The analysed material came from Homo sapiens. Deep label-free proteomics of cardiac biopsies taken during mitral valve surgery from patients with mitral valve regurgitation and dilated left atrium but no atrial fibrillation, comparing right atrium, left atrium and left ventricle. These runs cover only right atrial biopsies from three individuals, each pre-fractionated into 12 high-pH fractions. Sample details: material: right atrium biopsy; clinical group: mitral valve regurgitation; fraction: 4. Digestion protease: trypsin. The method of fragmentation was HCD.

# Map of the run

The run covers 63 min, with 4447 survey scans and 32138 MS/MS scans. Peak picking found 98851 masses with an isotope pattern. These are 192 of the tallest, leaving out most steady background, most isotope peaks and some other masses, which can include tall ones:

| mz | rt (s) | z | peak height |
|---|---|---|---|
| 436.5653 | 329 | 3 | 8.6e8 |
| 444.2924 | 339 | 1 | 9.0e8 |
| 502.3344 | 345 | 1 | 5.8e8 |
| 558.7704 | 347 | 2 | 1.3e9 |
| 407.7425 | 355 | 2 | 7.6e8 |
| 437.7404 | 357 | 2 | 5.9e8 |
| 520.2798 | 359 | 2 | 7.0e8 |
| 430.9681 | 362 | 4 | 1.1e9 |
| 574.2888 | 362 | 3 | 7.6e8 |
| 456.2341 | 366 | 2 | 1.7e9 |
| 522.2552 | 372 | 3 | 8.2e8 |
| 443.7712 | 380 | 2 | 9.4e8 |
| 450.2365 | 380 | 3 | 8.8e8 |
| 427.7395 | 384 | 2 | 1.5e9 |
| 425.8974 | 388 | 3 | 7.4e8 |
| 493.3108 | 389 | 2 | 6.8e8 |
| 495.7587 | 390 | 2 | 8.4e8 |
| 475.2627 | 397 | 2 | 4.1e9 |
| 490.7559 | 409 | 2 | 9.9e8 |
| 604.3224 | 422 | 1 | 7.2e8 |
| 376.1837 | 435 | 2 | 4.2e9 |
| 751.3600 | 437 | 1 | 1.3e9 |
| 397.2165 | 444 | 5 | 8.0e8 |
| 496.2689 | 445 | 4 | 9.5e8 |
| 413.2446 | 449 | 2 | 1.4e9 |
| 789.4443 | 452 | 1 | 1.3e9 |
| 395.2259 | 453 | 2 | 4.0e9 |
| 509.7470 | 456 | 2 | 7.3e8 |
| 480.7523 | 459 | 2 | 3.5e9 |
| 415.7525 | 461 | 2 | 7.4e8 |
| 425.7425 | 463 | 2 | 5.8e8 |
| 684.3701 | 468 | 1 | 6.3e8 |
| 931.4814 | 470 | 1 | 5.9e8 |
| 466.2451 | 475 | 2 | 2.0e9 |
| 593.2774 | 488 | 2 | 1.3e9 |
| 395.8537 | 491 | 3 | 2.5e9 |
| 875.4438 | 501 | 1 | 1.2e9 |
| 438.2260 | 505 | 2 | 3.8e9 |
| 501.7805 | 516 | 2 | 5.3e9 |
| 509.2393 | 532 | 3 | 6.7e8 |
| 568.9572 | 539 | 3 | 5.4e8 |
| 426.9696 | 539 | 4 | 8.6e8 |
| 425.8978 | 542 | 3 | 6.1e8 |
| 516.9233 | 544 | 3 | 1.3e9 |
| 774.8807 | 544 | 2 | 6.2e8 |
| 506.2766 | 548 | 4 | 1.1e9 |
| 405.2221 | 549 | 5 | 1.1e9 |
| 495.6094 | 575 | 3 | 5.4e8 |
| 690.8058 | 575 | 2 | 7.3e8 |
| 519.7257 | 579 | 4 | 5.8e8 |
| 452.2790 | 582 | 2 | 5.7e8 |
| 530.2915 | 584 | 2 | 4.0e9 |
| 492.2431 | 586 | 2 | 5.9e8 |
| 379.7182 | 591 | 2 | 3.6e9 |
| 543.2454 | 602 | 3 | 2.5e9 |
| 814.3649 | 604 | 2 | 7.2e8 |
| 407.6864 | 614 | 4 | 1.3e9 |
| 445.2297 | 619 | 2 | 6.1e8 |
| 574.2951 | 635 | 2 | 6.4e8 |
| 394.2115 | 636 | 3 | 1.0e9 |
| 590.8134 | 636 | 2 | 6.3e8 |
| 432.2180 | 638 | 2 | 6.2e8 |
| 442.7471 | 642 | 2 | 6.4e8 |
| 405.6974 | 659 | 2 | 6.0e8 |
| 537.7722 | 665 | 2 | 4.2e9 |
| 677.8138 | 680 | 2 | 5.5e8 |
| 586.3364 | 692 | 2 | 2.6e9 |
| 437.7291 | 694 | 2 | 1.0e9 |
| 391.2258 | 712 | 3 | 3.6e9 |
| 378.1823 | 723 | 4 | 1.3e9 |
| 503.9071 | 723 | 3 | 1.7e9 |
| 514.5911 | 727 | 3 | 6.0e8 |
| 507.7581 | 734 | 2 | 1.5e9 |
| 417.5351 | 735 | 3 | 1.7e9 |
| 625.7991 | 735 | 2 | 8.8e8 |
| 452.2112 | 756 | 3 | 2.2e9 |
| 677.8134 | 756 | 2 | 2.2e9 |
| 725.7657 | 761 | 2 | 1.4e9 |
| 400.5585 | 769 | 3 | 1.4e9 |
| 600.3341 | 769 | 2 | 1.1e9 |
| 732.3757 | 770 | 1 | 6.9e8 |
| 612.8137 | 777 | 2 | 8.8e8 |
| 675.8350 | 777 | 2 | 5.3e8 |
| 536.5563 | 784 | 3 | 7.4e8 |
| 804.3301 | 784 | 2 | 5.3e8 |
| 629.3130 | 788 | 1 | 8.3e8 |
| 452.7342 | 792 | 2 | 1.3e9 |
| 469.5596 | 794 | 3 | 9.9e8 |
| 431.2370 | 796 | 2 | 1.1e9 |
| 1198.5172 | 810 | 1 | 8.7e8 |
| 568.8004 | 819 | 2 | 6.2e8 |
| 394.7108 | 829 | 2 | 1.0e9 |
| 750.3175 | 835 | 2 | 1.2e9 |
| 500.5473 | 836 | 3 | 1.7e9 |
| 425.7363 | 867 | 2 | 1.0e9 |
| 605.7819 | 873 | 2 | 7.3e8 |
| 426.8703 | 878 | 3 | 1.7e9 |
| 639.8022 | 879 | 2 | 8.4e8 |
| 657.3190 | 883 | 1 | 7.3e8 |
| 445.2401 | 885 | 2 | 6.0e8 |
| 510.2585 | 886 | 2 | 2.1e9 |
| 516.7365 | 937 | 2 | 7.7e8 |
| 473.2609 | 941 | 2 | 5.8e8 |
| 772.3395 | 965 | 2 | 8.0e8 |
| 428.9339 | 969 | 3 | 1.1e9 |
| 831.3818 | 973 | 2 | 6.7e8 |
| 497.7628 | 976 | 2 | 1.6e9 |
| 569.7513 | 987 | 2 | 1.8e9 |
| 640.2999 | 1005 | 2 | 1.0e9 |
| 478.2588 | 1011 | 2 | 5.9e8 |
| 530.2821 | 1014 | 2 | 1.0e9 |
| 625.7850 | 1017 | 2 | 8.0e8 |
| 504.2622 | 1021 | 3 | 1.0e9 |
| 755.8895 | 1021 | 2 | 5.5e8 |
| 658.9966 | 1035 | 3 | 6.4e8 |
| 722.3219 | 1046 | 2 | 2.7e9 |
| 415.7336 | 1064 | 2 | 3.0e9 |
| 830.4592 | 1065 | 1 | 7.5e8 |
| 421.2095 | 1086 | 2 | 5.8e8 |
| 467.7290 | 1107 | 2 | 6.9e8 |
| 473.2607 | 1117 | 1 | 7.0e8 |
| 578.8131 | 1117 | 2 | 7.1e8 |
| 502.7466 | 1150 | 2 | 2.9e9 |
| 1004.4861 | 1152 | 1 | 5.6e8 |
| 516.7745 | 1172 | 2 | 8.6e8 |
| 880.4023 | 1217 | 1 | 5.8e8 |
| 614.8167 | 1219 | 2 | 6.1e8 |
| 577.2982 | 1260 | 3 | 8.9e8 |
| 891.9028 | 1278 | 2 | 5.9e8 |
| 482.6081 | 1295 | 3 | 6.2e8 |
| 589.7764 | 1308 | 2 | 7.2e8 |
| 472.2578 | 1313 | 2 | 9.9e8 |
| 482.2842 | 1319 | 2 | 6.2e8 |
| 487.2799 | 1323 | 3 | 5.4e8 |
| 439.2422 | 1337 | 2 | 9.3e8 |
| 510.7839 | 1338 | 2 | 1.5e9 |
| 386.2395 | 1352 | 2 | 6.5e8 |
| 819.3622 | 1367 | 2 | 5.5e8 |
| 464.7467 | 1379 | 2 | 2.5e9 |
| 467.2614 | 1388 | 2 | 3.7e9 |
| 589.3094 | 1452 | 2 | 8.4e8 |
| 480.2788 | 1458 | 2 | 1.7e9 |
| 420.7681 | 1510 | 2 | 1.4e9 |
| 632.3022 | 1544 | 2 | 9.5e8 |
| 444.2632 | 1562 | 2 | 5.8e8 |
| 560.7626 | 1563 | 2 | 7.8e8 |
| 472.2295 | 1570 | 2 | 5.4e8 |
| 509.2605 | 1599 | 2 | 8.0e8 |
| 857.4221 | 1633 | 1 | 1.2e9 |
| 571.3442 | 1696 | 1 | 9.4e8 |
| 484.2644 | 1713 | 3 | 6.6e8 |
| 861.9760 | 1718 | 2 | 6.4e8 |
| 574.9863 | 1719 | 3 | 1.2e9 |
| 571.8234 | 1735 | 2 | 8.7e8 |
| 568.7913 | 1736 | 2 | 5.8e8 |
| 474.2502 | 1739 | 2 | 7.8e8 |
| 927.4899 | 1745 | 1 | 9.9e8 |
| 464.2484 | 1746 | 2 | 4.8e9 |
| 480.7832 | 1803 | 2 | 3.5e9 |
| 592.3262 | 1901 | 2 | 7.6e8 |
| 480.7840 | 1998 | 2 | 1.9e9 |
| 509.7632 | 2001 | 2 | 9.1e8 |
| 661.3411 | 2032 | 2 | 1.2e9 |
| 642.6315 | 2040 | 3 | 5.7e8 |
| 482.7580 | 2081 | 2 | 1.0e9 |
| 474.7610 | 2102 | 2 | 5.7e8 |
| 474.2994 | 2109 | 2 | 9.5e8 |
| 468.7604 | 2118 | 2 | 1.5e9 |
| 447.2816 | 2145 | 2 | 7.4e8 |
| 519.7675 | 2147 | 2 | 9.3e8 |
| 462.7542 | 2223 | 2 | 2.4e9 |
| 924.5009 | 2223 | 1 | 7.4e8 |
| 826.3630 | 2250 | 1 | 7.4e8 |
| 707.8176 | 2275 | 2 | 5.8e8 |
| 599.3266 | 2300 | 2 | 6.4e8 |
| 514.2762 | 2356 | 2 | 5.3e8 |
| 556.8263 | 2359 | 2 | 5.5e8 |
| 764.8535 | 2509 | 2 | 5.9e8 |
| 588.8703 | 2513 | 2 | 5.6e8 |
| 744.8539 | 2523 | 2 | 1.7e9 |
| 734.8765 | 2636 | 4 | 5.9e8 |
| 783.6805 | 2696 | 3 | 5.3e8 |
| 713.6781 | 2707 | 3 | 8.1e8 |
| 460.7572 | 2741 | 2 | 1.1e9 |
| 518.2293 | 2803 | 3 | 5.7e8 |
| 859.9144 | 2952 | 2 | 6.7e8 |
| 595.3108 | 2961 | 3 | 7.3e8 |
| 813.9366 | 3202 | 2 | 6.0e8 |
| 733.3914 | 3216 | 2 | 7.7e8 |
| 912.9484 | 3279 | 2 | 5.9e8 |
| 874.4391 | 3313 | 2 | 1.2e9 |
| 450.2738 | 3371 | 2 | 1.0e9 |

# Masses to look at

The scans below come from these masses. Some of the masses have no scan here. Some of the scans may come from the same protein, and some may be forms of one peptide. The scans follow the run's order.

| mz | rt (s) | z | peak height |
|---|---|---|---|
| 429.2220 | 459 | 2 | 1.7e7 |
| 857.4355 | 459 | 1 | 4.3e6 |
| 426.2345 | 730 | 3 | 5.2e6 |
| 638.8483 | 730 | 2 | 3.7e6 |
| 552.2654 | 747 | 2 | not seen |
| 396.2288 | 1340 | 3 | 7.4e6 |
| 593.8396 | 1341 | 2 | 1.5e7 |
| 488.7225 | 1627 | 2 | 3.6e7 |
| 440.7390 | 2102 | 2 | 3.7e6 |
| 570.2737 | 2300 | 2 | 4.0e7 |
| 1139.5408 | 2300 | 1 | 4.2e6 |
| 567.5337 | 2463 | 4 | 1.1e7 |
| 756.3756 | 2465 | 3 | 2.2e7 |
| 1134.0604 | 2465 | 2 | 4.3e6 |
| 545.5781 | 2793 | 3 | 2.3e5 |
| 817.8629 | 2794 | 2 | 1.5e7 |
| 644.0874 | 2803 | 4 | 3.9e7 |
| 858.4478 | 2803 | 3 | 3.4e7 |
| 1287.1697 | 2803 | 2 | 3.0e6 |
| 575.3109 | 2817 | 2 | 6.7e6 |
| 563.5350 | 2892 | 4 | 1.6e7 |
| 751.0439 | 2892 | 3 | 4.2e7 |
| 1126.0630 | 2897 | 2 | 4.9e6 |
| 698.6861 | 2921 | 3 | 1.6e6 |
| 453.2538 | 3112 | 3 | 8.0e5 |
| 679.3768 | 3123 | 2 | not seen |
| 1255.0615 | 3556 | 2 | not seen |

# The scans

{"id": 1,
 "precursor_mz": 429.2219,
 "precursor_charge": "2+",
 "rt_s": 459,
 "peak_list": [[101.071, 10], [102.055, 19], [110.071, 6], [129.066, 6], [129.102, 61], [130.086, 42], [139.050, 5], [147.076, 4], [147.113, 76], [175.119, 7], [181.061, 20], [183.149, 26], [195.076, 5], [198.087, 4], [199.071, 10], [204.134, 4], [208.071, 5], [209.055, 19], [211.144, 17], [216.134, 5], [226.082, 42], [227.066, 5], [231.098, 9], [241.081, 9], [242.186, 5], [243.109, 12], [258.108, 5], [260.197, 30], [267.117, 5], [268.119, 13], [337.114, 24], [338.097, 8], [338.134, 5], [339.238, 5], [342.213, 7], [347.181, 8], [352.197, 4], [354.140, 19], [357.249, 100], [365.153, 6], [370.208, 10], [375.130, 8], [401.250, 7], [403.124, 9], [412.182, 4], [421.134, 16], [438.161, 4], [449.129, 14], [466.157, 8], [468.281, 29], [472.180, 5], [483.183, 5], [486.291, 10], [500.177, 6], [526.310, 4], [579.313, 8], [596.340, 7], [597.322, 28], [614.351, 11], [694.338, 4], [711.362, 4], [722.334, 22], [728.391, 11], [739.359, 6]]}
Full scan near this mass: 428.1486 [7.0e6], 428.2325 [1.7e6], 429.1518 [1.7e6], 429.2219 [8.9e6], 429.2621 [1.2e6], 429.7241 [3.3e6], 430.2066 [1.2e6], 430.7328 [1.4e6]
Peak labels: 147.113 [y1 +K] | 260.197 [y2 +L] | 357.249 [y3 +P] | 486.291 [y4 +E] | 614.351 [y5 +Q] | 728.391 [y6 +N] | 129.102 [y1-H2O] | 130.086 [y1-NH3] | 242.186 [y2-H2O] | 339.238 [y3-H2O] | 468.281 [y4-H2O] | 596.340 [y5-H2O] | 597.322 [y5-NH3] | 711.362 [y6-NH3] | 226.082 [b2-H2O] | 227.066 [b2-NH3] | 354.140 [b3-H2O] | 483.183 [b4-H2O] | 102.055 [a1] | 183.149 [internal PL-CO] | 211.144 [internal PL] | 243.109 [internal NQ] | 258.108 [internal QE] | 101.071 [imm. Q]
Possible sequences:
1. ENQEPLK, probability 0.99
Protein: Nestin (NES, P48681)

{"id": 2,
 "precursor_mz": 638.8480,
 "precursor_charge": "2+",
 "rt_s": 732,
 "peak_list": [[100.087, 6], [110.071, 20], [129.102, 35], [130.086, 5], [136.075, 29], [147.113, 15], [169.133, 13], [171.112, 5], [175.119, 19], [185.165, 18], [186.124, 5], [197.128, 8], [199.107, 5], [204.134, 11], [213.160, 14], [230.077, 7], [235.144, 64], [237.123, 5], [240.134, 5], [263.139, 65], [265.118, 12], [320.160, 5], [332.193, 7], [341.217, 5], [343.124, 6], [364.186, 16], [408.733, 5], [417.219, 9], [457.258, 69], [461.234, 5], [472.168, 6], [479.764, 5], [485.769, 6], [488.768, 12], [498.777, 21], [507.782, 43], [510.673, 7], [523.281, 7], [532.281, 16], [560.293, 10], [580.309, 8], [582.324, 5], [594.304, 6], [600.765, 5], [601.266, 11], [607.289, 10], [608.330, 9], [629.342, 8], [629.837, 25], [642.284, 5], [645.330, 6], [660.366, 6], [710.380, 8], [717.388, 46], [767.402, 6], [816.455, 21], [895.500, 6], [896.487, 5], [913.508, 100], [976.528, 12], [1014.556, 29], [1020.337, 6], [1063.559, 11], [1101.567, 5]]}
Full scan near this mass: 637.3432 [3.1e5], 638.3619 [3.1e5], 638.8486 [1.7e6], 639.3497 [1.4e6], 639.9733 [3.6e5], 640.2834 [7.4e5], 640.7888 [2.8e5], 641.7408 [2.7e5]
Peak labels: 147.113 [y1 +K] | 204.134 [y2 +G] | 332.193 [y3 +Q] | 660.366 [y6 +KAE] | 717.388 [y7 +G] | 913.508 [y9 +PV] | 457.258 [y9 2+] | 1014.556 [y10 +T] | 507.782 [y10 2+] | 263.139 [b2 +VY] | 364.186 [b3 +T] | 461.234 [b4 +P] | 816.455 [b8] | 408.733 [b8 2+] | 129.102 [y1-H2O] | 130.086 [y1-NH3] | 186.124 [y2-H2O] | 895.500 [y9-H2O] | 896.487 [y9-NH3] | 498.777 [y10-H2O 2+] | 580.309 [y11-H2O 2+] | 235.144 [a2] | 629.837 [precursor-H2O 2+] | 169.133 [internal PV-CO] | 171.112 [internal TP-CO] | 197.128 [internal PV] | 199.107 [internal TP] | 237.123 [internal YT-CO] | 265.118 [internal YT] | 582.324 [internal PVGKAE] | 136.075 [imm. Y]
Possible sequences:
1. VYTPVGKAEQGK, probability 0.99
Protein: Puromycin-sensitive aminopeptidase (NPEPPS, P55786) (or a close relative)

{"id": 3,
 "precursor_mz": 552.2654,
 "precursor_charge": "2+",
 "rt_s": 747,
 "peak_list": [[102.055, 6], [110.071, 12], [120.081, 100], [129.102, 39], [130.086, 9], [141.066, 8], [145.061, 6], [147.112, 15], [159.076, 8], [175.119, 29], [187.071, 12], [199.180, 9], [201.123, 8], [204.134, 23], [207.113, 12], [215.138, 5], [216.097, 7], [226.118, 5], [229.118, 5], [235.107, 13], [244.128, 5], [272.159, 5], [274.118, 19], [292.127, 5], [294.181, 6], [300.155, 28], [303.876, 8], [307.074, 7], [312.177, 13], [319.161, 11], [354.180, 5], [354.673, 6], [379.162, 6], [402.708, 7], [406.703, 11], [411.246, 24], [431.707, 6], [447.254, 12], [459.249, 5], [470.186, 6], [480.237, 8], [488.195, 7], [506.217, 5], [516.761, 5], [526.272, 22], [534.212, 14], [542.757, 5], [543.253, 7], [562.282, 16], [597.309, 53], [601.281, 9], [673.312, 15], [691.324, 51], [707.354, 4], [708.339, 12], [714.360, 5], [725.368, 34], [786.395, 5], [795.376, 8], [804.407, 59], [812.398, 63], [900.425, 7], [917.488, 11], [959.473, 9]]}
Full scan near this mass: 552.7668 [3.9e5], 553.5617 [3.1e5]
Peak labels: 175.119 [y1 +R] | 312.177 [y2 +H] | 411.246 [y3 +V] | 526.272 [y4 +D] | 597.309 [y5 +A] | 725.368 [y6 +Q] | 812.398 [y7 +S] | 406.703 [y7 2+] | 959.473 [y8 +F] | 480.237 [y8 2+] | 145.061 [b2 +GS] | 292.127 [b3 +F] | 379.162 [b4 +S] | 707.354 [y6-H2O] | 708.339 [y6-NH3] | 354.180 [y6-H2O 2+] | 354.673 [y6-NH3 2+] | 795.376 [y7-NH3] | 274.118 [b3-H2O] | 543.253 [precursor-H2O 2+] | 159.076 [internal AD-CO] | 187.071 [internal AD] | 207.113 [internal SF-CO] | 216.097 [internal SQ] | 235.107 [internal SF] | 110.071 [imm. H] | 120.081 [imm. F]
Possible sequences:
1. GSFSQADVHR, probability 0.99
Protein: Transcription factor p65 (RELA, Q04206)

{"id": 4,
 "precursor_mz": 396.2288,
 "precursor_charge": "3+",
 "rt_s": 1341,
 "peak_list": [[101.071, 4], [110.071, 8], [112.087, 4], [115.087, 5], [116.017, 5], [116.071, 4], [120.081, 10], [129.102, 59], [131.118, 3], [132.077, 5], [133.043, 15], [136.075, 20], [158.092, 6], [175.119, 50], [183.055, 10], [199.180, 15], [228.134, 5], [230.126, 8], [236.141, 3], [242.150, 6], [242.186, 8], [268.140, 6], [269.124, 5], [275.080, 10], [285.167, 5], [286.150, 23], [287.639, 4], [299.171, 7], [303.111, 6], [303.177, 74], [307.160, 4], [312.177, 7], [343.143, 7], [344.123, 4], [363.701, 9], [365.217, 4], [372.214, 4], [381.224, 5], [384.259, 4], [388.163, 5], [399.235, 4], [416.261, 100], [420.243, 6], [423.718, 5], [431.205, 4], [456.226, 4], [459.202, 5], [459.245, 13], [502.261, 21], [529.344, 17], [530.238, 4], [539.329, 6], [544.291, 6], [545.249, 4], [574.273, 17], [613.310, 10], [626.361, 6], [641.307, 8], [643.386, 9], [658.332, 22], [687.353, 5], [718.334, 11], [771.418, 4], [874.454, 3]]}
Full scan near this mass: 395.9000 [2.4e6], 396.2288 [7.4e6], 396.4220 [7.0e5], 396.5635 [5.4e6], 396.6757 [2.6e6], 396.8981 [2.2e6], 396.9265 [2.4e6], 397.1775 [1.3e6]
Peak labels: 175.119 [y1 +R] | 303.177 [y2 +Q] | 416.261 [y3 +L] | 529.344 [y4 +L] | 643.386 [y5 +N] | 874.454 [y7 +AC(+57.02)] | 242.186 [b2 +LK] | 384.259 [b4 +AA] | 544.291 [b5 +C(+57.02)] | 658.332 [b6 +N] | 771.418 [b7 +L] | 158.092 [y1-NH3] | 285.167 [y2-H2O] | 286.150 [y2-NH3] | 399.235 [y3-NH3] | 626.361 [y5-NH3] | 641.307 [b6-NH3] | 228.134 [internal NL] | 242.150 [internal LQ] | 275.080 [internal C(+57.02)N] | 303.111 [internal AAC(+57.02)] | 388.163 [internal C(+57.02)NL] | 431.205 [internal KAAC(+57.02)] | 459.202 [internal AC(+57.02)NL] | 101.071 [imm. Q] | 112.087 [imm. R-NH3] | 133.043 [imm. C(cam)]
Possible sequences:
1. LKAAC(+57.02)NLLQR, probability 0.95
2. KLAAC(+57.02)NLLQR, probability 0.05
The peaks leave doubt about the order of one residue pair.
Protein: ATP-dependent 6-phosphofructokinase, platelet type (PFKP, Q01813)

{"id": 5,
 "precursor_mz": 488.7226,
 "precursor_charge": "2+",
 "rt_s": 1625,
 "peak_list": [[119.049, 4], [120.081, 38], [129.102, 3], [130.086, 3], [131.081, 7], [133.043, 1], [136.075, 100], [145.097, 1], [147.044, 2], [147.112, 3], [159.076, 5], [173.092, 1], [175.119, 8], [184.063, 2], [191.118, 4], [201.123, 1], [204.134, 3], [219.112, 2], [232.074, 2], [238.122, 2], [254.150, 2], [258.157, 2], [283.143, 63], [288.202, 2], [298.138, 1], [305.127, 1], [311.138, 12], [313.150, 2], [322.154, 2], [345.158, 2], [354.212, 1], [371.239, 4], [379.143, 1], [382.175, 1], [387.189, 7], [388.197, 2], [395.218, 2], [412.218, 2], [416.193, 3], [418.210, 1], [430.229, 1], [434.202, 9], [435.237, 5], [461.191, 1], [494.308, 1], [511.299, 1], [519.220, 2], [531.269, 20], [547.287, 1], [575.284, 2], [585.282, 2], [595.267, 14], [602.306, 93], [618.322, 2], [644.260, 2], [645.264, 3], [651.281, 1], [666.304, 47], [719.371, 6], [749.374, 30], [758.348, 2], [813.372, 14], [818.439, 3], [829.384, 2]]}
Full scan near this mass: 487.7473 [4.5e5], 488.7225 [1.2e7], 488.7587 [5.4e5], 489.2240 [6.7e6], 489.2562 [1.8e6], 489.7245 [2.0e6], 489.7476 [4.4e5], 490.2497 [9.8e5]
Peak labels: 175.119 [y1 +R] | 322.154 [y2 +M(+15.99)] | 435.237 [y3 +L] | 595.267 [y4 +C(+57.02)] | 298.138 [y4 2+] | 666.304 [y5 +A] | 813.372 [y6 +F] | 311.138 [b2 +YF] | 382.175 [b3 +A] | 258.157 [y2-CH4SO] | 305.127 [y2-NH3] | 371.239 [y3-CH4SO] | 418.210 [y3-NH3] | 531.269 [y4-CH4SO] | 602.306 [y5-CH4SO] | 749.374 [y6-CH4SO] | 283.143 [a2] | 191.118 [internal FA-CO] | 219.112 [internal FA] | 232.074 [internal AC(+57.02)] | 345.158 [internal AC(+57.02)L] | 379.143 [internal FAC(+57.02)] | 120.081 [imm. F] | 133.043 [imm. C(cam)] | 136.075 [imm. Y]
Possible sequences:
1. YFAC(+57.02)LM(+15.99)R, probability 0.99
Protein: NADH dehydrogenase [ubiquinone] 1 beta subcomplex subunit 9 (NDUFB9, Q9Y6M9)

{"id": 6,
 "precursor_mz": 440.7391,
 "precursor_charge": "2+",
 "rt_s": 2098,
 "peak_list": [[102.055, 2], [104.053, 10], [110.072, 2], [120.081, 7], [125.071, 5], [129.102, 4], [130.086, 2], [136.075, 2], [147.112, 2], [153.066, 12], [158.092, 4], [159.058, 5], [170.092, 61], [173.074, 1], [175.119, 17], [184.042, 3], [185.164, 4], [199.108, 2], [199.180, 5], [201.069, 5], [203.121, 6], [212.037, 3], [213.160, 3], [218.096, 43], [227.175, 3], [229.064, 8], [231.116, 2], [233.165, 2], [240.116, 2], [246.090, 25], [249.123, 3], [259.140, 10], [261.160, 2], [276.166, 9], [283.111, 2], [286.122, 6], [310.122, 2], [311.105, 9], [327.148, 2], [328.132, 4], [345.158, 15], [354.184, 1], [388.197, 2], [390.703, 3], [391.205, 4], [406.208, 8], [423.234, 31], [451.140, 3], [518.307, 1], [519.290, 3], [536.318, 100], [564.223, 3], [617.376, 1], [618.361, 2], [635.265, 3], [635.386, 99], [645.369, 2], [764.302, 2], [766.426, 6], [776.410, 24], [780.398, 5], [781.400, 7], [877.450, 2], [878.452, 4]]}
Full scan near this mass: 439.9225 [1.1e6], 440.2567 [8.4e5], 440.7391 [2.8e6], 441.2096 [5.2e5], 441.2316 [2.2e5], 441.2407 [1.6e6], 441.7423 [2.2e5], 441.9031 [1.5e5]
Peak labels: 175.119 [y1 +R] | 276.166 [y2 +T] | 423.234 [y3 +F] | 536.318 [y4 +L] | 635.386 [y5 +V] | 766.426 [y6 +M] | 246.090 [b2 +NM] | 345.158 [b3 +V] | 158.092 [y1-NH3] | 259.140 [y2-NH3] | 406.208 [y3-NH3] | 518.307 [y4-H2O] | 519.290 [y4-NH3] | 617.376 [y5-H2O] | 618.361 [y5-NH3] | 229.064 [b2-NH3] | 327.148 [b3-H2O] | 328.132 [b3-NH3] | 218.096 [a2] | 185.164 [internal VL-CO] | 203.121 [internal MV-CO] | 213.160 [internal VL] | 231.116 [internal MV] | 233.165 [internal LF-CO] | 249.123 [internal FT] | 261.160 [internal LF] | 104.053 [imm. M] | 120.081 [imm. F]
Possible sequences:
1. NMVLFTR, probability 0.99
Protein: Thymocyte nuclear protein 1 (THYN1, Q9P016)

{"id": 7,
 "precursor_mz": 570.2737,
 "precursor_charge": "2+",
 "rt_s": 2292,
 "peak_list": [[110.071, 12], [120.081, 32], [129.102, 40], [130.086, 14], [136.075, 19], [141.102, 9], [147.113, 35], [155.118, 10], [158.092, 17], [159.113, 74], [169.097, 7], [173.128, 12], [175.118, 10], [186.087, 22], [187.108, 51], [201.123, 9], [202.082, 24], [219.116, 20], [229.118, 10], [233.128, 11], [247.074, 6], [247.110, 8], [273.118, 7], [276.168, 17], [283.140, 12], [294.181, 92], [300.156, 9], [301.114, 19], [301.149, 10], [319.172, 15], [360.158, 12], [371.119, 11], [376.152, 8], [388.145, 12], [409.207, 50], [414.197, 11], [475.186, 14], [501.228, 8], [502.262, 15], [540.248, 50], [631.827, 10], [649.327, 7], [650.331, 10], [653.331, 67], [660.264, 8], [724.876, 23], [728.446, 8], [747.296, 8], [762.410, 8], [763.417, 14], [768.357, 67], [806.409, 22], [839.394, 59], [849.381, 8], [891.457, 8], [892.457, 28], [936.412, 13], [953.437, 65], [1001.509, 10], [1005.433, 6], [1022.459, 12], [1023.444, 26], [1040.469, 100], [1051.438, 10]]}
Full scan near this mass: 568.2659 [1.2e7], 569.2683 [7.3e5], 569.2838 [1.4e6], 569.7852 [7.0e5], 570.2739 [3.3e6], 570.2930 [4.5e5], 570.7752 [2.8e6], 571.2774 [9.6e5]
Peak labels: 147.113 [y1 +K] | 294.181 [y2 +F] | 409.207 [y3 +D] | 540.248 [y4 +M] | 653.331 [y5 +L] | 768.357 [y6 +D] | 839.394 [y7 +A] | 953.437 [y8 +N] | 1040.469 [y9 +S] | 187.108 [b2 +VS] | 301.149 [b3 +N] | 129.102 [y1-H2O] | 130.086 [y1-NH3] | 276.168 [y2-H2O] | 936.412 [y8-NH3] | 1022.459 [y9-H2O] | 1023.444 [y9-NH3] | 169.097 [b2-H2O] | 283.140 [b3-H2O] | 159.113 [a2] | 158.092 [internal NA-CO] | 186.087 [internal NA] | 201.123 [internal DL-CO] | 202.082 [internal SN] | 229.118 [internal DL] | 247.074 [internal MD] | 273.118 [internal SNA] | 300.156 [internal ADL] | 301.114 [internal NAD] | 360.158 [internal DLM] | 388.145 [internal SNAD] | 414.197 [internal NADL] | 475.186 [internal DLMD] | 120.081 [imm. F]
Possible sequences:
1. VSNADLMDFK, probability 0.99
Protein: Natriuretic peptides A (NPPA, P01160)

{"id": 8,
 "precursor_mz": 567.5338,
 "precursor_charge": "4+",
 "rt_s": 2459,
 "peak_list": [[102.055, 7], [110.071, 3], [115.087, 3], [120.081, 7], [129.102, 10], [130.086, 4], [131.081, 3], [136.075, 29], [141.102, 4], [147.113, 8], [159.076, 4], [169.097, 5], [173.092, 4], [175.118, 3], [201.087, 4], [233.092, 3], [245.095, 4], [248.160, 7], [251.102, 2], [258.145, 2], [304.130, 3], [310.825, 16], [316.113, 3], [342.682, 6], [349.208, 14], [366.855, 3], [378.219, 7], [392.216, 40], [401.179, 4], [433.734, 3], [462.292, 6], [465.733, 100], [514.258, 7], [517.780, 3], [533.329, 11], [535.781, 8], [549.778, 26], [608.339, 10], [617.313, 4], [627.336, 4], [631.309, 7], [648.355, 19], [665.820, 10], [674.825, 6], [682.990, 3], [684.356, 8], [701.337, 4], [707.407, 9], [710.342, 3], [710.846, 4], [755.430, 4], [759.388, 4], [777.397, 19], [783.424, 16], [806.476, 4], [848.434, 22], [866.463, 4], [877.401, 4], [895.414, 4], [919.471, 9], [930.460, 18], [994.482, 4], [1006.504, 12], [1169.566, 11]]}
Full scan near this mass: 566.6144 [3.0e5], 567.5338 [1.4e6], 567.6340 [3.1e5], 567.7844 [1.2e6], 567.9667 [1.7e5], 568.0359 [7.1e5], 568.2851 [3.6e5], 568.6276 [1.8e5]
Peak labels: 147.113 [y1 +K] | 248.160 [y2 +T] | 349.208 [y3 +T] | 462.292 [y4 +L] | 533.329 [y5 +A] | 648.355 [y6 +D] | 777.397 [y7 +E] | 848.434 [y8 +A] | 919.471 [y9 +A] | 1006.504 [y10 +S] | 1169.566 [y11 +Y] | 627.336 [b5] | 684.356 [b6 +G] | 342.682 [b6 2+] | 783.424 [b7 +V] | 392.216 [b7 2+] | 930.460 [b8 +M(+15.99)] | 465.733 [b8 2+] | 310.825 [b8 3+] | 549.778 [b10 2+ +PA] | 366.855 [b10 3+] | 631.309 [b11 2+ +Y] | 674.825 [b12 2+ +S] | 710.342 [b13 2+ +A] | 129.102 [y1-H2O] | 130.086 [y1-NH3] | 759.388 [y7-H2O] | 866.463 [b8-CH4SO] | 665.820 [b12-H2O 2+] | 701.337 [b13-H2O 2+] | 755.430 [a7] | 131.081 [internal SA-CO] | 141.102 [internal PA-CO] | 159.076 [internal SA] | 169.097 [internal PA] | 173.092 [internal AE-CO] | 201.087 [internal AE] | 233.092 [internal YS-H2O] | 245.095 [internal M(+15.99)P] | 251.102 [internal YS] | 304.130 [internal GVM(+15.99)] | 316.113 [internal AED] | 102.055 [imm. E] | 110.071 [imm. H] | 136.075 [imm. Y] | 710.846 [b13 2+ M+1]
Possible sequences:
1. HRGYLGVM(+15.99)PAYSAAEDALTTK, probability 0.99
Protein: Ketimine reductase mu-crystallin (CRYM, Q14894)

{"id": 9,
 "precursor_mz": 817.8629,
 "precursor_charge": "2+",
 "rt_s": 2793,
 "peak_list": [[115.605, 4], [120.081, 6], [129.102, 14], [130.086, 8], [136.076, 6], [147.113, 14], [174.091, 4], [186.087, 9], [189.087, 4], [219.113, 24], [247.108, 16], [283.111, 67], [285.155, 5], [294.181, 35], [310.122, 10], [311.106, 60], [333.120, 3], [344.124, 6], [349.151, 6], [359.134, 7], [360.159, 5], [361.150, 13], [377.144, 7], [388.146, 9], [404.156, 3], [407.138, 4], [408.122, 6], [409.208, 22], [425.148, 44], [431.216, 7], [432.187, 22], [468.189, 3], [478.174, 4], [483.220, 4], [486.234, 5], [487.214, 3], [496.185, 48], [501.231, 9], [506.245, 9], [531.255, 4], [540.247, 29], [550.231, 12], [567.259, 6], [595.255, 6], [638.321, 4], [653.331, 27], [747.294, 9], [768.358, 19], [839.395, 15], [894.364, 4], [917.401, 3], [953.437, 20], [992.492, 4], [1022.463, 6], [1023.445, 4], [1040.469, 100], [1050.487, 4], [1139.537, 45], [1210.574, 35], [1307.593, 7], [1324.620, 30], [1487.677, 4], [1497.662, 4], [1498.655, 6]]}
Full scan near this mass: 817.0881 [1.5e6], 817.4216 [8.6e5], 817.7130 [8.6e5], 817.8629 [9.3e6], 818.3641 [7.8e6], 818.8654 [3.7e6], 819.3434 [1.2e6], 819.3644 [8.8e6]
Compared with scan 7, the neutral mass is about 495.18 Da heavier. Recurring here: scan 7's y2, y3, y4, y5, y6, y7, y8 and y9.
Peak labels: 147.113 [y1 +K] | 294.181 [y2 +F] | 409.208 [y3 +D] | 540.247 [y4 +M] | 653.331 [y5 +L] | 768.358 [y6 +D] | 839.395 [y7 +A] | 953.437 [y8 +N] | 1040.469 [y9 +S] | 1139.537 [y10 +V] | 1210.574 [y11 +A] | 1324.620 [y12 +N] | 1487.677 [y13 +Y] | 311.106 [b2 +M(+15.99)Y] | 425.148 [b3 +N] | 496.185 [b4 +A] | 595.255 [b5 +V] | 129.102 [y1-H2O] | 130.086 [y1-NH3] | 1022.463 [y9-H2O] | 1023.445 [y9-NH3] | 1307.593 [y12-NH3] | 247.108 [b2-CH4SO] | 361.150 [b3-CH4SO] | 407.138 [b3-H2O] | 408.122 [b3-NH3] | 432.187 [b4-CH4SO] | 478.174 [b4-H2O] | 531.255 [b5-CH4SO] | 283.111 [a2] | 468.189 [a4] | 567.259 [a5] | 186.087 [internal NA] | 285.155 [internal NAV] | 349.151 [internal YNA] | 360.159 [internal DLM] | 388.146 [internal SNAD] | 120.081 [imm. F] | 136.076 [imm. Y]
Possible sequences:
1. M(+15.99)YNAVSNADLMDFK, probability 0.99
Protein: Natriuretic peptides A (NPPA, P01160)

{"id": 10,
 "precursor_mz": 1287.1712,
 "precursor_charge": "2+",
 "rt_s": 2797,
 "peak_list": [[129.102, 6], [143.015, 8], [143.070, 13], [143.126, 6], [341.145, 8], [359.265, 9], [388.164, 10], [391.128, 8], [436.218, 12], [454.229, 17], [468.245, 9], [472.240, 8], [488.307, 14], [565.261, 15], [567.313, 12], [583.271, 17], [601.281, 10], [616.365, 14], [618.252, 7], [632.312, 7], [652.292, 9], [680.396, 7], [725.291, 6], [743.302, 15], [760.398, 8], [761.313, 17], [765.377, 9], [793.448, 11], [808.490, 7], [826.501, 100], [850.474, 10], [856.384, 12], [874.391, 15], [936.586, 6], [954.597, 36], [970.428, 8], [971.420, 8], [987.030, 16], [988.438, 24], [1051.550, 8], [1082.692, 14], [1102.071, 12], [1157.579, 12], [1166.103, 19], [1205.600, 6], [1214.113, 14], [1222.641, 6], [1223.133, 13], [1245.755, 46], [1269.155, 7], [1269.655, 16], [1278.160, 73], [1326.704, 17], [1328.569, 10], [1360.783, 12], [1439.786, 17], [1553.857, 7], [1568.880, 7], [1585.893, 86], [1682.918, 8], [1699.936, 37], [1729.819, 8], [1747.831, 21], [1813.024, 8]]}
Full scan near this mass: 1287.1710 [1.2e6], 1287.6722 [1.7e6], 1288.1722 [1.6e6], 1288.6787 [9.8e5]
Peak labels: 359.265 [y3 +VLK] | 488.307 [y4 +E] | 616.365 [y5 +Q] | 826.501 [y7 +PI] | 954.597 [y8 +K] | 1082.692 [y9 +K] | 1245.755 [y10 +Y] | 1360.783 [y11 +D] | 1585.893 [y13 +PQ] | 793.448 [y13 2+] | 1699.936 [y14 +N] | 850.474 [y14 2+] | 1813.024 [y15 +I] | 987.030 [y16 2+ +C(+57.02)] | 1051.550 [y17 2+ +E] | 1102.071 [y18 2+ +T] | 1166.103 [y20 2+ +GA] | 1222.641 [y21 2+ +L] | 472.240 [b5] | 601.281 [b6 +E] | 761.313 [b7 +C(+57.02)] | 874.391 [b8 +I] | 988.438 [b9 +N] | 1328.569 [b12 +PQD] | 1747.831 [b15 +YKK] | 1157.579 [b20 2+] | 1214.113 [b21 2+ +L] | 129.102 [y1-H2O] | 808.490 [y7-H2O] | 936.586 [y8-H2O] | 1682.918 [y14-NH3] | 454.229 [b5-H2O] | 583.271 [b6-H2O] | 743.302 [b7-H2O] | 856.384 [b8-H2O] | 970.428 [b9-H2O] | 971.420 [b9-NH3] | 1729.819 [b15-H2O] | 1205.600 [b21-NH3 2+] | 1278.160 [precursor-H2O 2+] | 341.145 [internal PQD] | 388.164 [internal C(+57.02)IN] | 391.128 [internal TEC(+57.02)] | 468.245 [internal PIQE] | 567.313 [internal PIQEV] | 680.396 [internal PIQEVL] | 760.398 [internal PQDYKK] | 1223.133 [y21 2+ M+1]
Possible sequences:
1. ELGATEC(+57.02)INPQDYKKPIQEVLK, probability 0.99
Protein: All-trans-retinol dehydrogenase [NAD(+)] ADH1B (ADH1B, P00325) (or a close relative)

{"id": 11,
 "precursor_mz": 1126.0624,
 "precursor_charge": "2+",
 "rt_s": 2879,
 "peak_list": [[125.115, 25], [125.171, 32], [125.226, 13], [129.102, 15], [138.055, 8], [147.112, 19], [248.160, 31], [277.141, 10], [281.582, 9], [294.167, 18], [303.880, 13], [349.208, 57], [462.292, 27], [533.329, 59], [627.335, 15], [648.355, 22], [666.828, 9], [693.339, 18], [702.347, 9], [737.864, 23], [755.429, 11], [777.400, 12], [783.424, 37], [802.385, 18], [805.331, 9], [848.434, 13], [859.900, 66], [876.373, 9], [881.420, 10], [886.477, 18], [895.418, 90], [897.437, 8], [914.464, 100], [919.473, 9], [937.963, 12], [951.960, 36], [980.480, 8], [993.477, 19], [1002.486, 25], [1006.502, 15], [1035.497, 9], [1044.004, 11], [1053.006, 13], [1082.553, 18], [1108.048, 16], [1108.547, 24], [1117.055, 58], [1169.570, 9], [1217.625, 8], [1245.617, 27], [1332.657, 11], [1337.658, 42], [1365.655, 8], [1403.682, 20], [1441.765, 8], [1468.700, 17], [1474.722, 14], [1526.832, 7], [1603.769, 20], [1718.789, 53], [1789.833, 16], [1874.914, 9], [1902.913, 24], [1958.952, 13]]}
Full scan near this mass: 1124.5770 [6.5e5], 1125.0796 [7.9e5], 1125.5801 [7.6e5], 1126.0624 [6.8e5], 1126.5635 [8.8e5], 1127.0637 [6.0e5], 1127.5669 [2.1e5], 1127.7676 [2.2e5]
Relative to scan 8, this peptide measures about 16.00 Da lighter. Recurring here: that scan's y4, y5, y6, y7, y8, y9, y10 and y11. Moved by the same mass, divided by the ion's charge: that scan's b8 to 914.464, b12 2+ to 666.828, b13 2+ to 702.347.
Peak labels: 147.112 [y1 +K] | 248.160 [y2 +T] | 349.208 [y3 +T] | 462.292 [y4 +L] | 533.329 [y5 +A] | 648.355 [y6 +D] | 777.400 [y7 +E] | 848.434 [y8 +A] | 919.473 [y9 +A] | 1006.502 [y10 +S] | 1169.570 [y11 +Y] | 1337.658 [y13 +PA] | 1468.700 [y14 +M] | 294.167 [b2 +HR] | 627.335 [b5 +GYL] | 783.424 [b7 +GV] | 914.464 [b8 +M] | 1082.553 [b10 +PA] | 1245.617 [b11 +Y] | 1332.657 [b12 +S] | 666.828 [b12 2+] | 1403.682 [b13 +A] | 702.347 [b13 2+] | 1474.722 [b14 +A] | 737.864 [b14 2+] | 1603.769 [b15 +E] | 802.385 [b15 2+] | 1718.789 [b16 +D] | 859.900 [b16 2+] | 1789.833 [b17 +A] | 895.418 [b17 2+] | 1902.913 [b18 +L] | 951.960 [b18 2+] | 1002.486 [b19 2+ +T] | 1053.006 [b20 2+ +T] | 129.102 [y1-H2O] | 277.141 [b2-NH3] | 897.437 [b8-NH3] | 693.339 [b13-H2O 2+] | 993.477 [b19-H2O 2+] | 1044.004 [b20-H2O 2+] | 755.429 [a7] | 1217.625 [a11] | 1874.914 [a18] | 1117.055 [precursor-H2O 2+]
Possible sequences:
1. HRGYLGVMPAYSAAEDALTTK, probability 0.99
Protein: Ketimine reductase mu-crystallin (CRYM, Q14894)

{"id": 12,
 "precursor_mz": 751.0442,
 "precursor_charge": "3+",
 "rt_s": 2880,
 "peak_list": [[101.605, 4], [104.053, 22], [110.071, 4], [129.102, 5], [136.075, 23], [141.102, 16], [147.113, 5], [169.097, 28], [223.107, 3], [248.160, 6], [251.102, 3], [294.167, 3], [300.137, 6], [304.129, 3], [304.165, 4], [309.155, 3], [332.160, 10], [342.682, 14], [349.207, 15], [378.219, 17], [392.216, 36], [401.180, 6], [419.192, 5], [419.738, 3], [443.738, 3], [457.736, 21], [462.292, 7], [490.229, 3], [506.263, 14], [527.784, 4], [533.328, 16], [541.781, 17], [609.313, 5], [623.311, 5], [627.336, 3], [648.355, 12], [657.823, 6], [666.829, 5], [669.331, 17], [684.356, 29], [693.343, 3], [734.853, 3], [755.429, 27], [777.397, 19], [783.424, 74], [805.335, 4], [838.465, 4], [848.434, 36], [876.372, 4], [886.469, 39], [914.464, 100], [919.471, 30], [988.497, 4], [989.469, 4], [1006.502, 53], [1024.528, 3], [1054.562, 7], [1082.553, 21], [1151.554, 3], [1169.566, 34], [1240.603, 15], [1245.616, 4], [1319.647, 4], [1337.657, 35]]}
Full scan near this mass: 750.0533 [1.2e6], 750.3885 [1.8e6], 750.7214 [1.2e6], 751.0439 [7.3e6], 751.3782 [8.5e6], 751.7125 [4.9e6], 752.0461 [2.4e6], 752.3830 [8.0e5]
Same neutral mass as scan 11, in a different charge state and at about the same time. Recurring here: scan 11's y5, y6, y7, y8, y9, y10, y11 and y13.
Peak labels: 147.113 [y1 +K] | 248.160 [y2 +T] | 349.207 [y3 +T] | 462.292 [y4 +L] | 533.328 [y5 +A] | 648.355 [y6 +D] | 777.397 [y7 +E] | 848.434 [y8 +A] | 919.471 [y9 +A] | 1006.502 [y10 +S] | 1169.566 [y11 +Y] | 1240.603 [y12 +A] | 1337.657 [y13 +P] | 669.331 [y13 2+] | 734.853 [y14 2+ +M] | 294.167 [b2 +HR] | 627.336 [b5 +GYL] | 684.356 [b6 +G] | 342.682 [b6 2+] | 783.424 [b7 +V] | 392.216 [b7 2+] | 914.464 [b8 +M] | 457.736 [b8 2+] | 506.263 [b9 2+ +P] | 1082.553 [b10 +A] | 541.781 [b10 2+] | 1245.616 [b11 +Y] | 623.311 [b11 2+] | 666.829 [b12 2+ +S] | 129.102 [y1-H2O] | 988.497 [y10-H2O] | 989.469 [y10-NH3] | 1151.554 [y11-H2O] | 1319.647 [y13-H2O] | 657.823 [b12-H2O 2+] | 693.343 [b13-H2O 2+] | 755.429 [a7] | 886.469 [a8] | 1054.562 [a10] | 141.102 [internal PA-CO] | 169.097 [internal PA] | 223.107 [internal YS-CO] | 251.102 [internal YS] | 300.137 [internal MPA] | 332.160 [internal PAY] | 419.192 [internal PAYS] | 490.229 [internal PAYSA] | 104.053 [imm. M] | 110.071 [imm. H] | 136.075 [imm. Y]
Possible sequences:
1. HRGYLGVMPAYSAAEDALTTK, probability 0.99
Protein: Ketimine reductase mu-crystallin (CRYM, Q14894)

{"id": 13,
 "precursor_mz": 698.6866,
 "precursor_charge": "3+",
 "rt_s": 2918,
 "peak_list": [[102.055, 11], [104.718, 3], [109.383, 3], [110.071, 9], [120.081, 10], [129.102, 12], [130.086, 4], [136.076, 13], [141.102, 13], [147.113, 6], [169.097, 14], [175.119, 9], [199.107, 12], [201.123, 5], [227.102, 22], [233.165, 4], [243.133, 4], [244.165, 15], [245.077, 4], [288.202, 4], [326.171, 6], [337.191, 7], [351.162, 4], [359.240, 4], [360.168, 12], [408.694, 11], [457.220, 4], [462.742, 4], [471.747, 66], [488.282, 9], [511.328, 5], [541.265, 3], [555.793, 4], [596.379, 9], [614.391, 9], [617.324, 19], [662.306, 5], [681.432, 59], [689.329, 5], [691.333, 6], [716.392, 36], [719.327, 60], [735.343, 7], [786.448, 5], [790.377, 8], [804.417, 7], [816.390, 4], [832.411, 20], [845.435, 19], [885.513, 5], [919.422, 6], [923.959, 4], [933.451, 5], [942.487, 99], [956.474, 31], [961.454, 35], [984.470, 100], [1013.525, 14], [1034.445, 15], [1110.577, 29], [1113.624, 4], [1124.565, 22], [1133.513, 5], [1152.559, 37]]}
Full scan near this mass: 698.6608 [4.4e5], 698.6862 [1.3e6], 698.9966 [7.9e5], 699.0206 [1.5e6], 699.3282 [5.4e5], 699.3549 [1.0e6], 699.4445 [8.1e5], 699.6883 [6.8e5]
Peak labels: 175.119 [y1 +R] | 359.240 [y3 +LA] | 488.282 [y4 +E] | 617.324 [y5 +E] | 716.392 [y6 +V] | 845.435 [y7 +E] | 942.487 [y8 +P] | 471.747 [y8 2+] | 1013.525 [y9 +A] | 1110.577 [y10 +P] | 555.793 [y10 2+] | 662.306 [b6] | 719.327 [b7 +G] | 360.168 [b7 2+] | 408.694 [b8 2+ +P] | 457.220 [b9 2+ +P] | 984.470 [b10 +A] | 541.265 [b11 2+ +P] | 1152.559 [b12 +A] | 462.742 [y8-H2O 2+] | 351.162 [b7-H2O 2+] | 691.333 [a7] | 956.474 [a10] | 1124.565 [a12] | 141.102 [internal PA-CO] | 169.097 [internal PA] | 199.107 [internal PE-CO] | 227.102 [internal PE] | 243.133 [internal EL] | 326.171 [internal PEV] | 102.055 [imm. E]
Possible sequences:
1. C(+39.99)PAPPRGPPAPAPEVEELAR, probability 0.65
2. none of these, probability 0.35
Protein: Nestin (NES, P48681), if the peptide is right

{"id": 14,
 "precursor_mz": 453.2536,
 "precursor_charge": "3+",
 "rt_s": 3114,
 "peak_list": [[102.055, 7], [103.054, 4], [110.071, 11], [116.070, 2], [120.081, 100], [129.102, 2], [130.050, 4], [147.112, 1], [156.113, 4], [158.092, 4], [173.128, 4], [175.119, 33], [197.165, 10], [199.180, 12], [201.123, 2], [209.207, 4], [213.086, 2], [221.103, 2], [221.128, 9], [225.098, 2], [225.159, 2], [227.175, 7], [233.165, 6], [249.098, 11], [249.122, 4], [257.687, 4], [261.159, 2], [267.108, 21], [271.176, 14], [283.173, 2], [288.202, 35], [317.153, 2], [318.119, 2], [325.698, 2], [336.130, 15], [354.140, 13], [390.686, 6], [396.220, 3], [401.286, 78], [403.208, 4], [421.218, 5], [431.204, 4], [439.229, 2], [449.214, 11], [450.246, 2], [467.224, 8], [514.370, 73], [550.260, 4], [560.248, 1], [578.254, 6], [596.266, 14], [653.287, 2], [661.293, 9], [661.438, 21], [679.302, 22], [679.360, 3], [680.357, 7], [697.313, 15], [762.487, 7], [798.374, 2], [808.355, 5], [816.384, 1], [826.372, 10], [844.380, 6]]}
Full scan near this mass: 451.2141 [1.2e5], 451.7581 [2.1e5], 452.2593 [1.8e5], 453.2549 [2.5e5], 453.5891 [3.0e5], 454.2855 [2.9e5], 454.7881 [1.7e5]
Peak labels: 175.119 [y1 +R] | 288.202 [y2 +L] | 401.286 [y3 +I] | 514.370 [y4 +L] | 257.687 [y4 2+] | 661.438 [y5 +F] | 762.487 [y6 +T] | 267.108 [b2 +EH] | 354.140 [b3 +S] | 467.224 [b4 +I] | 596.266 [b5 +E] | 697.313 [b6 +T] | 844.380 [b7 +F] | 158.092 [y1-NH3] | 271.176 [y2-NH3] | 249.098 [b2-H2O] | 336.130 [b3-H2O] | 449.214 [b4-H2O] | 578.254 [b5-H2O] | 679.302 [b6-H2O] | 826.372 [b7-H2O] | 102.055 [a1] | 439.229 [a4] | 816.384 [a7] | 173.128 [internal SI-CO] | 199.180 [internal LI-CO] | 201.123 [internal SI] | 221.128 [internal TF-CO] | 225.098 [internal HS] | 227.175 [internal LI] | 233.165 [internal FL-CO] | 249.122 [internal TF] | 261.159 [internal FL] | 110.071 [imm. H] | 120.081 [imm. F]
Possible sequences:
1. EHSIETFLILR, probability 0.99
Protein: Adenylate cyclase type 5 (ADCY5, O95622)

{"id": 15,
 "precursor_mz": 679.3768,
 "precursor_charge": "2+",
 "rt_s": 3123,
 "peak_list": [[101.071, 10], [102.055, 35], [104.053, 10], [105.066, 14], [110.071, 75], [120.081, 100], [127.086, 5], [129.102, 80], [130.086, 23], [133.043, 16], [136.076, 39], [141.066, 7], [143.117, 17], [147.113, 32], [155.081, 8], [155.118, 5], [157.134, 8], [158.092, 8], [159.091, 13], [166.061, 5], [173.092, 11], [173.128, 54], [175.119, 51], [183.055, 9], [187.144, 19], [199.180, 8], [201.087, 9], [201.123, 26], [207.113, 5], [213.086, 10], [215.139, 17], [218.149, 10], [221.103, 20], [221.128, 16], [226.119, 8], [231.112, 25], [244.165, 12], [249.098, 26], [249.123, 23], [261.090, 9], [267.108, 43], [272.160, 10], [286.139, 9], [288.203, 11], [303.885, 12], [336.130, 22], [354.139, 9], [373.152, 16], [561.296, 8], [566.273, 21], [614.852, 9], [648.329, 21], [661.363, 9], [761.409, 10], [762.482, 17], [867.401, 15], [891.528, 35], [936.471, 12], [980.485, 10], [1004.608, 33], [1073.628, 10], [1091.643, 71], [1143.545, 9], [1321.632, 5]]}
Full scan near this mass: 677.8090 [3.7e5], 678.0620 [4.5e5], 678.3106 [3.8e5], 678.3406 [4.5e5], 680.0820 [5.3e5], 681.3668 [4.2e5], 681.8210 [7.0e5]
The same neutral mass as scan 14, at another charge and at about the same time. Recurring here: scan 14's b2, b3, y1, y2 and y6.
Peak labels: 175.119 [y1 +R] | 288.203 [y2 +L] | 762.482 [y6] | 891.528 [y7 +E] | 1004.608 [y8 +I] | 1091.643 [y9 +S] | 614.852 [y10 2+ +H] | 267.108 [b2 +EH] | 354.139 [b3 +S] | 158.092 [y1-NH3] | 1073.628 [y9-H2O] | 249.098 [b2-H2O] | 336.130 [b3-H2O] | 102.055 [a1] | 173.128 [internal SI-CO] | 201.123 [internal SI] | 221.128 [internal TF-CO] | 231.112 [internal TF-H2O] | 249.123 [internal TF] | 110.071 [imm. H] | 120.081 [imm. F]
Possible sequences:
1. EHSIETFLILR, probability 0.99
Protein: Adenylate cyclase type 5 (ADCY5, O95622)

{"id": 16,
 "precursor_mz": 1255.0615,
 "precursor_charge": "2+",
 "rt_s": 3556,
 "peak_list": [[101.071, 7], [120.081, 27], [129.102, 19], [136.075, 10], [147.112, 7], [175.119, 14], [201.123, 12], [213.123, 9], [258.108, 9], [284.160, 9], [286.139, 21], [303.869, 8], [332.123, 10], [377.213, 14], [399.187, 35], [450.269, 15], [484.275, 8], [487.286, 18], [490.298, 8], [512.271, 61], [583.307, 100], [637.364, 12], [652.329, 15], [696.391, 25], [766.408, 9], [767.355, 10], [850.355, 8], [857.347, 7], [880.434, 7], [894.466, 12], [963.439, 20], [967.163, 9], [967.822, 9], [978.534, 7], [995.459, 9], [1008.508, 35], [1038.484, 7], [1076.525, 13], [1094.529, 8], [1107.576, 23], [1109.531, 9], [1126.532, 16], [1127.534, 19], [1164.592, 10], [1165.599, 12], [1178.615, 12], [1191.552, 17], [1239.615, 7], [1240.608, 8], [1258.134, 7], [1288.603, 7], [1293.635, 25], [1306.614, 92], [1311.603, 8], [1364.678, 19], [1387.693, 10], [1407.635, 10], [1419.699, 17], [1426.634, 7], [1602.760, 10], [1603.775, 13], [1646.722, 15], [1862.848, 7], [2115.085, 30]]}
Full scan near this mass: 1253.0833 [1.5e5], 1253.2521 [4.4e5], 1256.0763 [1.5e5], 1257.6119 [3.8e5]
Peak labels: 147.112 [y1 +K] | 1038.484 [y9] | 1109.531 [y10 +A] | 1311.603 [y12 +AM] | 1426.634 [y13 +D] | 1646.722 [y15 +GY] | 129.102 [y1-H2O] | 101.071 [imm. Q] | 120.081 [imm. F] | 136.075 [imm. Y]
Possible sequences:
1. IMQSSSEVGYDAMAGDFVNMVEK with an M+1 precursor, probability 0.85
2. none of these, probability 0.15
Protein: 60 kDa heat shock protein, mitochondrial (HSPD1, P10809)

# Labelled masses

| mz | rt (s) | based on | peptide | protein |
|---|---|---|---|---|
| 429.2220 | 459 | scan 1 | ENQEPLK | NES |
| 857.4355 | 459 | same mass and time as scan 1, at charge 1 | ENQEPLK | NES |
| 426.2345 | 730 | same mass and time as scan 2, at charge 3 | VYTPVGKAEQGK | NPEPPS (or a close relative) |
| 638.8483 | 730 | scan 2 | VYTPVGKAEQGK | NPEPPS (or a close relative) |
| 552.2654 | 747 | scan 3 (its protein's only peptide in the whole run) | GSFSQADVHR | RELA (rests on one peptide) |
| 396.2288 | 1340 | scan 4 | LKAAC(+57.02)NLLQR | PFKP |
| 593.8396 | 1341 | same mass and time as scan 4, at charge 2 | LKAAC(+57.02)NLLQR | PFKP |
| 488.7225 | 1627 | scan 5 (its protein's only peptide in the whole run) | YFAC(+57.02)LM(+15.99)R | NDUFB9 (rests on one peptide) |
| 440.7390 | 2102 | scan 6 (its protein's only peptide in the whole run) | NMVLFTR | THYN1 (rests on one peptide) |
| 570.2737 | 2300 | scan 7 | VSNADLMDFK | NPPA |
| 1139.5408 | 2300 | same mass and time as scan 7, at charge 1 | VSNADLMDFK | NPPA |
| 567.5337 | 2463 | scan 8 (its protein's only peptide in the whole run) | HRGYLGVM(+15.99)PAYSAAEDALTTK | CRYM (rests on one peptide) |
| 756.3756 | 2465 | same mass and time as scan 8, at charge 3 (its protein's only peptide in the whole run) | HRGYLGVM(+15.99)PAYSAAEDALTTK | CRYM (rests on one peptide) |
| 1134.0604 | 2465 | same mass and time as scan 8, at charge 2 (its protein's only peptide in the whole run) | HRGYLGVM(+15.99)PAYSAAEDALTTK | CRYM (rests on one peptide) |
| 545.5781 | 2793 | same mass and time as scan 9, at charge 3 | M(+15.99)YNAVSNADLMDFK | NPPA |
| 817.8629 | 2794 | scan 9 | M(+15.99)YNAVSNADLMDFK | NPPA |
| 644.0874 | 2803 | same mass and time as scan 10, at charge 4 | ELGATEC(+57.02)INPQDYKKPIQEVLK | ADH1B (or a close relative) |
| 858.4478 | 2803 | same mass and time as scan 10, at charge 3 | ELGATEC(+57.02)INPQDYKKPIQEVLK | ADH1B (or a close relative) |
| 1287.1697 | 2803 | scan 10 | ELGATEC(+57.02)INPQDYKKPIQEVLK | ADH1B (or a close relative) |
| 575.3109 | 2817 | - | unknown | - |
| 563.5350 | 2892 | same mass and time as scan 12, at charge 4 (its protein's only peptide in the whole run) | HRGYLGVMPAYSAAEDALTTK | CRYM (rests on one peptide) |
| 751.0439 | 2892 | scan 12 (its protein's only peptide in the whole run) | HRGYLGVMPAYSAAEDALTTK | CRYM (rests on one peptide) |
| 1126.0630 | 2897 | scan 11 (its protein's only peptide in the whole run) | HRGYLGVMPAYSAAEDALTTK | CRYM (rests on one peptide) |
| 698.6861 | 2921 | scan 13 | C(+39.99)PAPPRGPPAPAPEVEELAR (uncertain) | NES, if the peptide is right |
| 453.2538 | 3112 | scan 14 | EHSIETFLILR | ADCY5 |
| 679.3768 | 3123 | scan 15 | EHSIETFLILR | ADCY5 |
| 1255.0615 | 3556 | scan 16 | IMQSSSEVGYDAMAGDFVNMVEK with an M+1 precursor | HSPD1 |

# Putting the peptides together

- Scans 7 and 9: 2 peptides of Natriuretic peptides A (NPPA, P01160). These scans cover residues 28-41 of its 151 residues.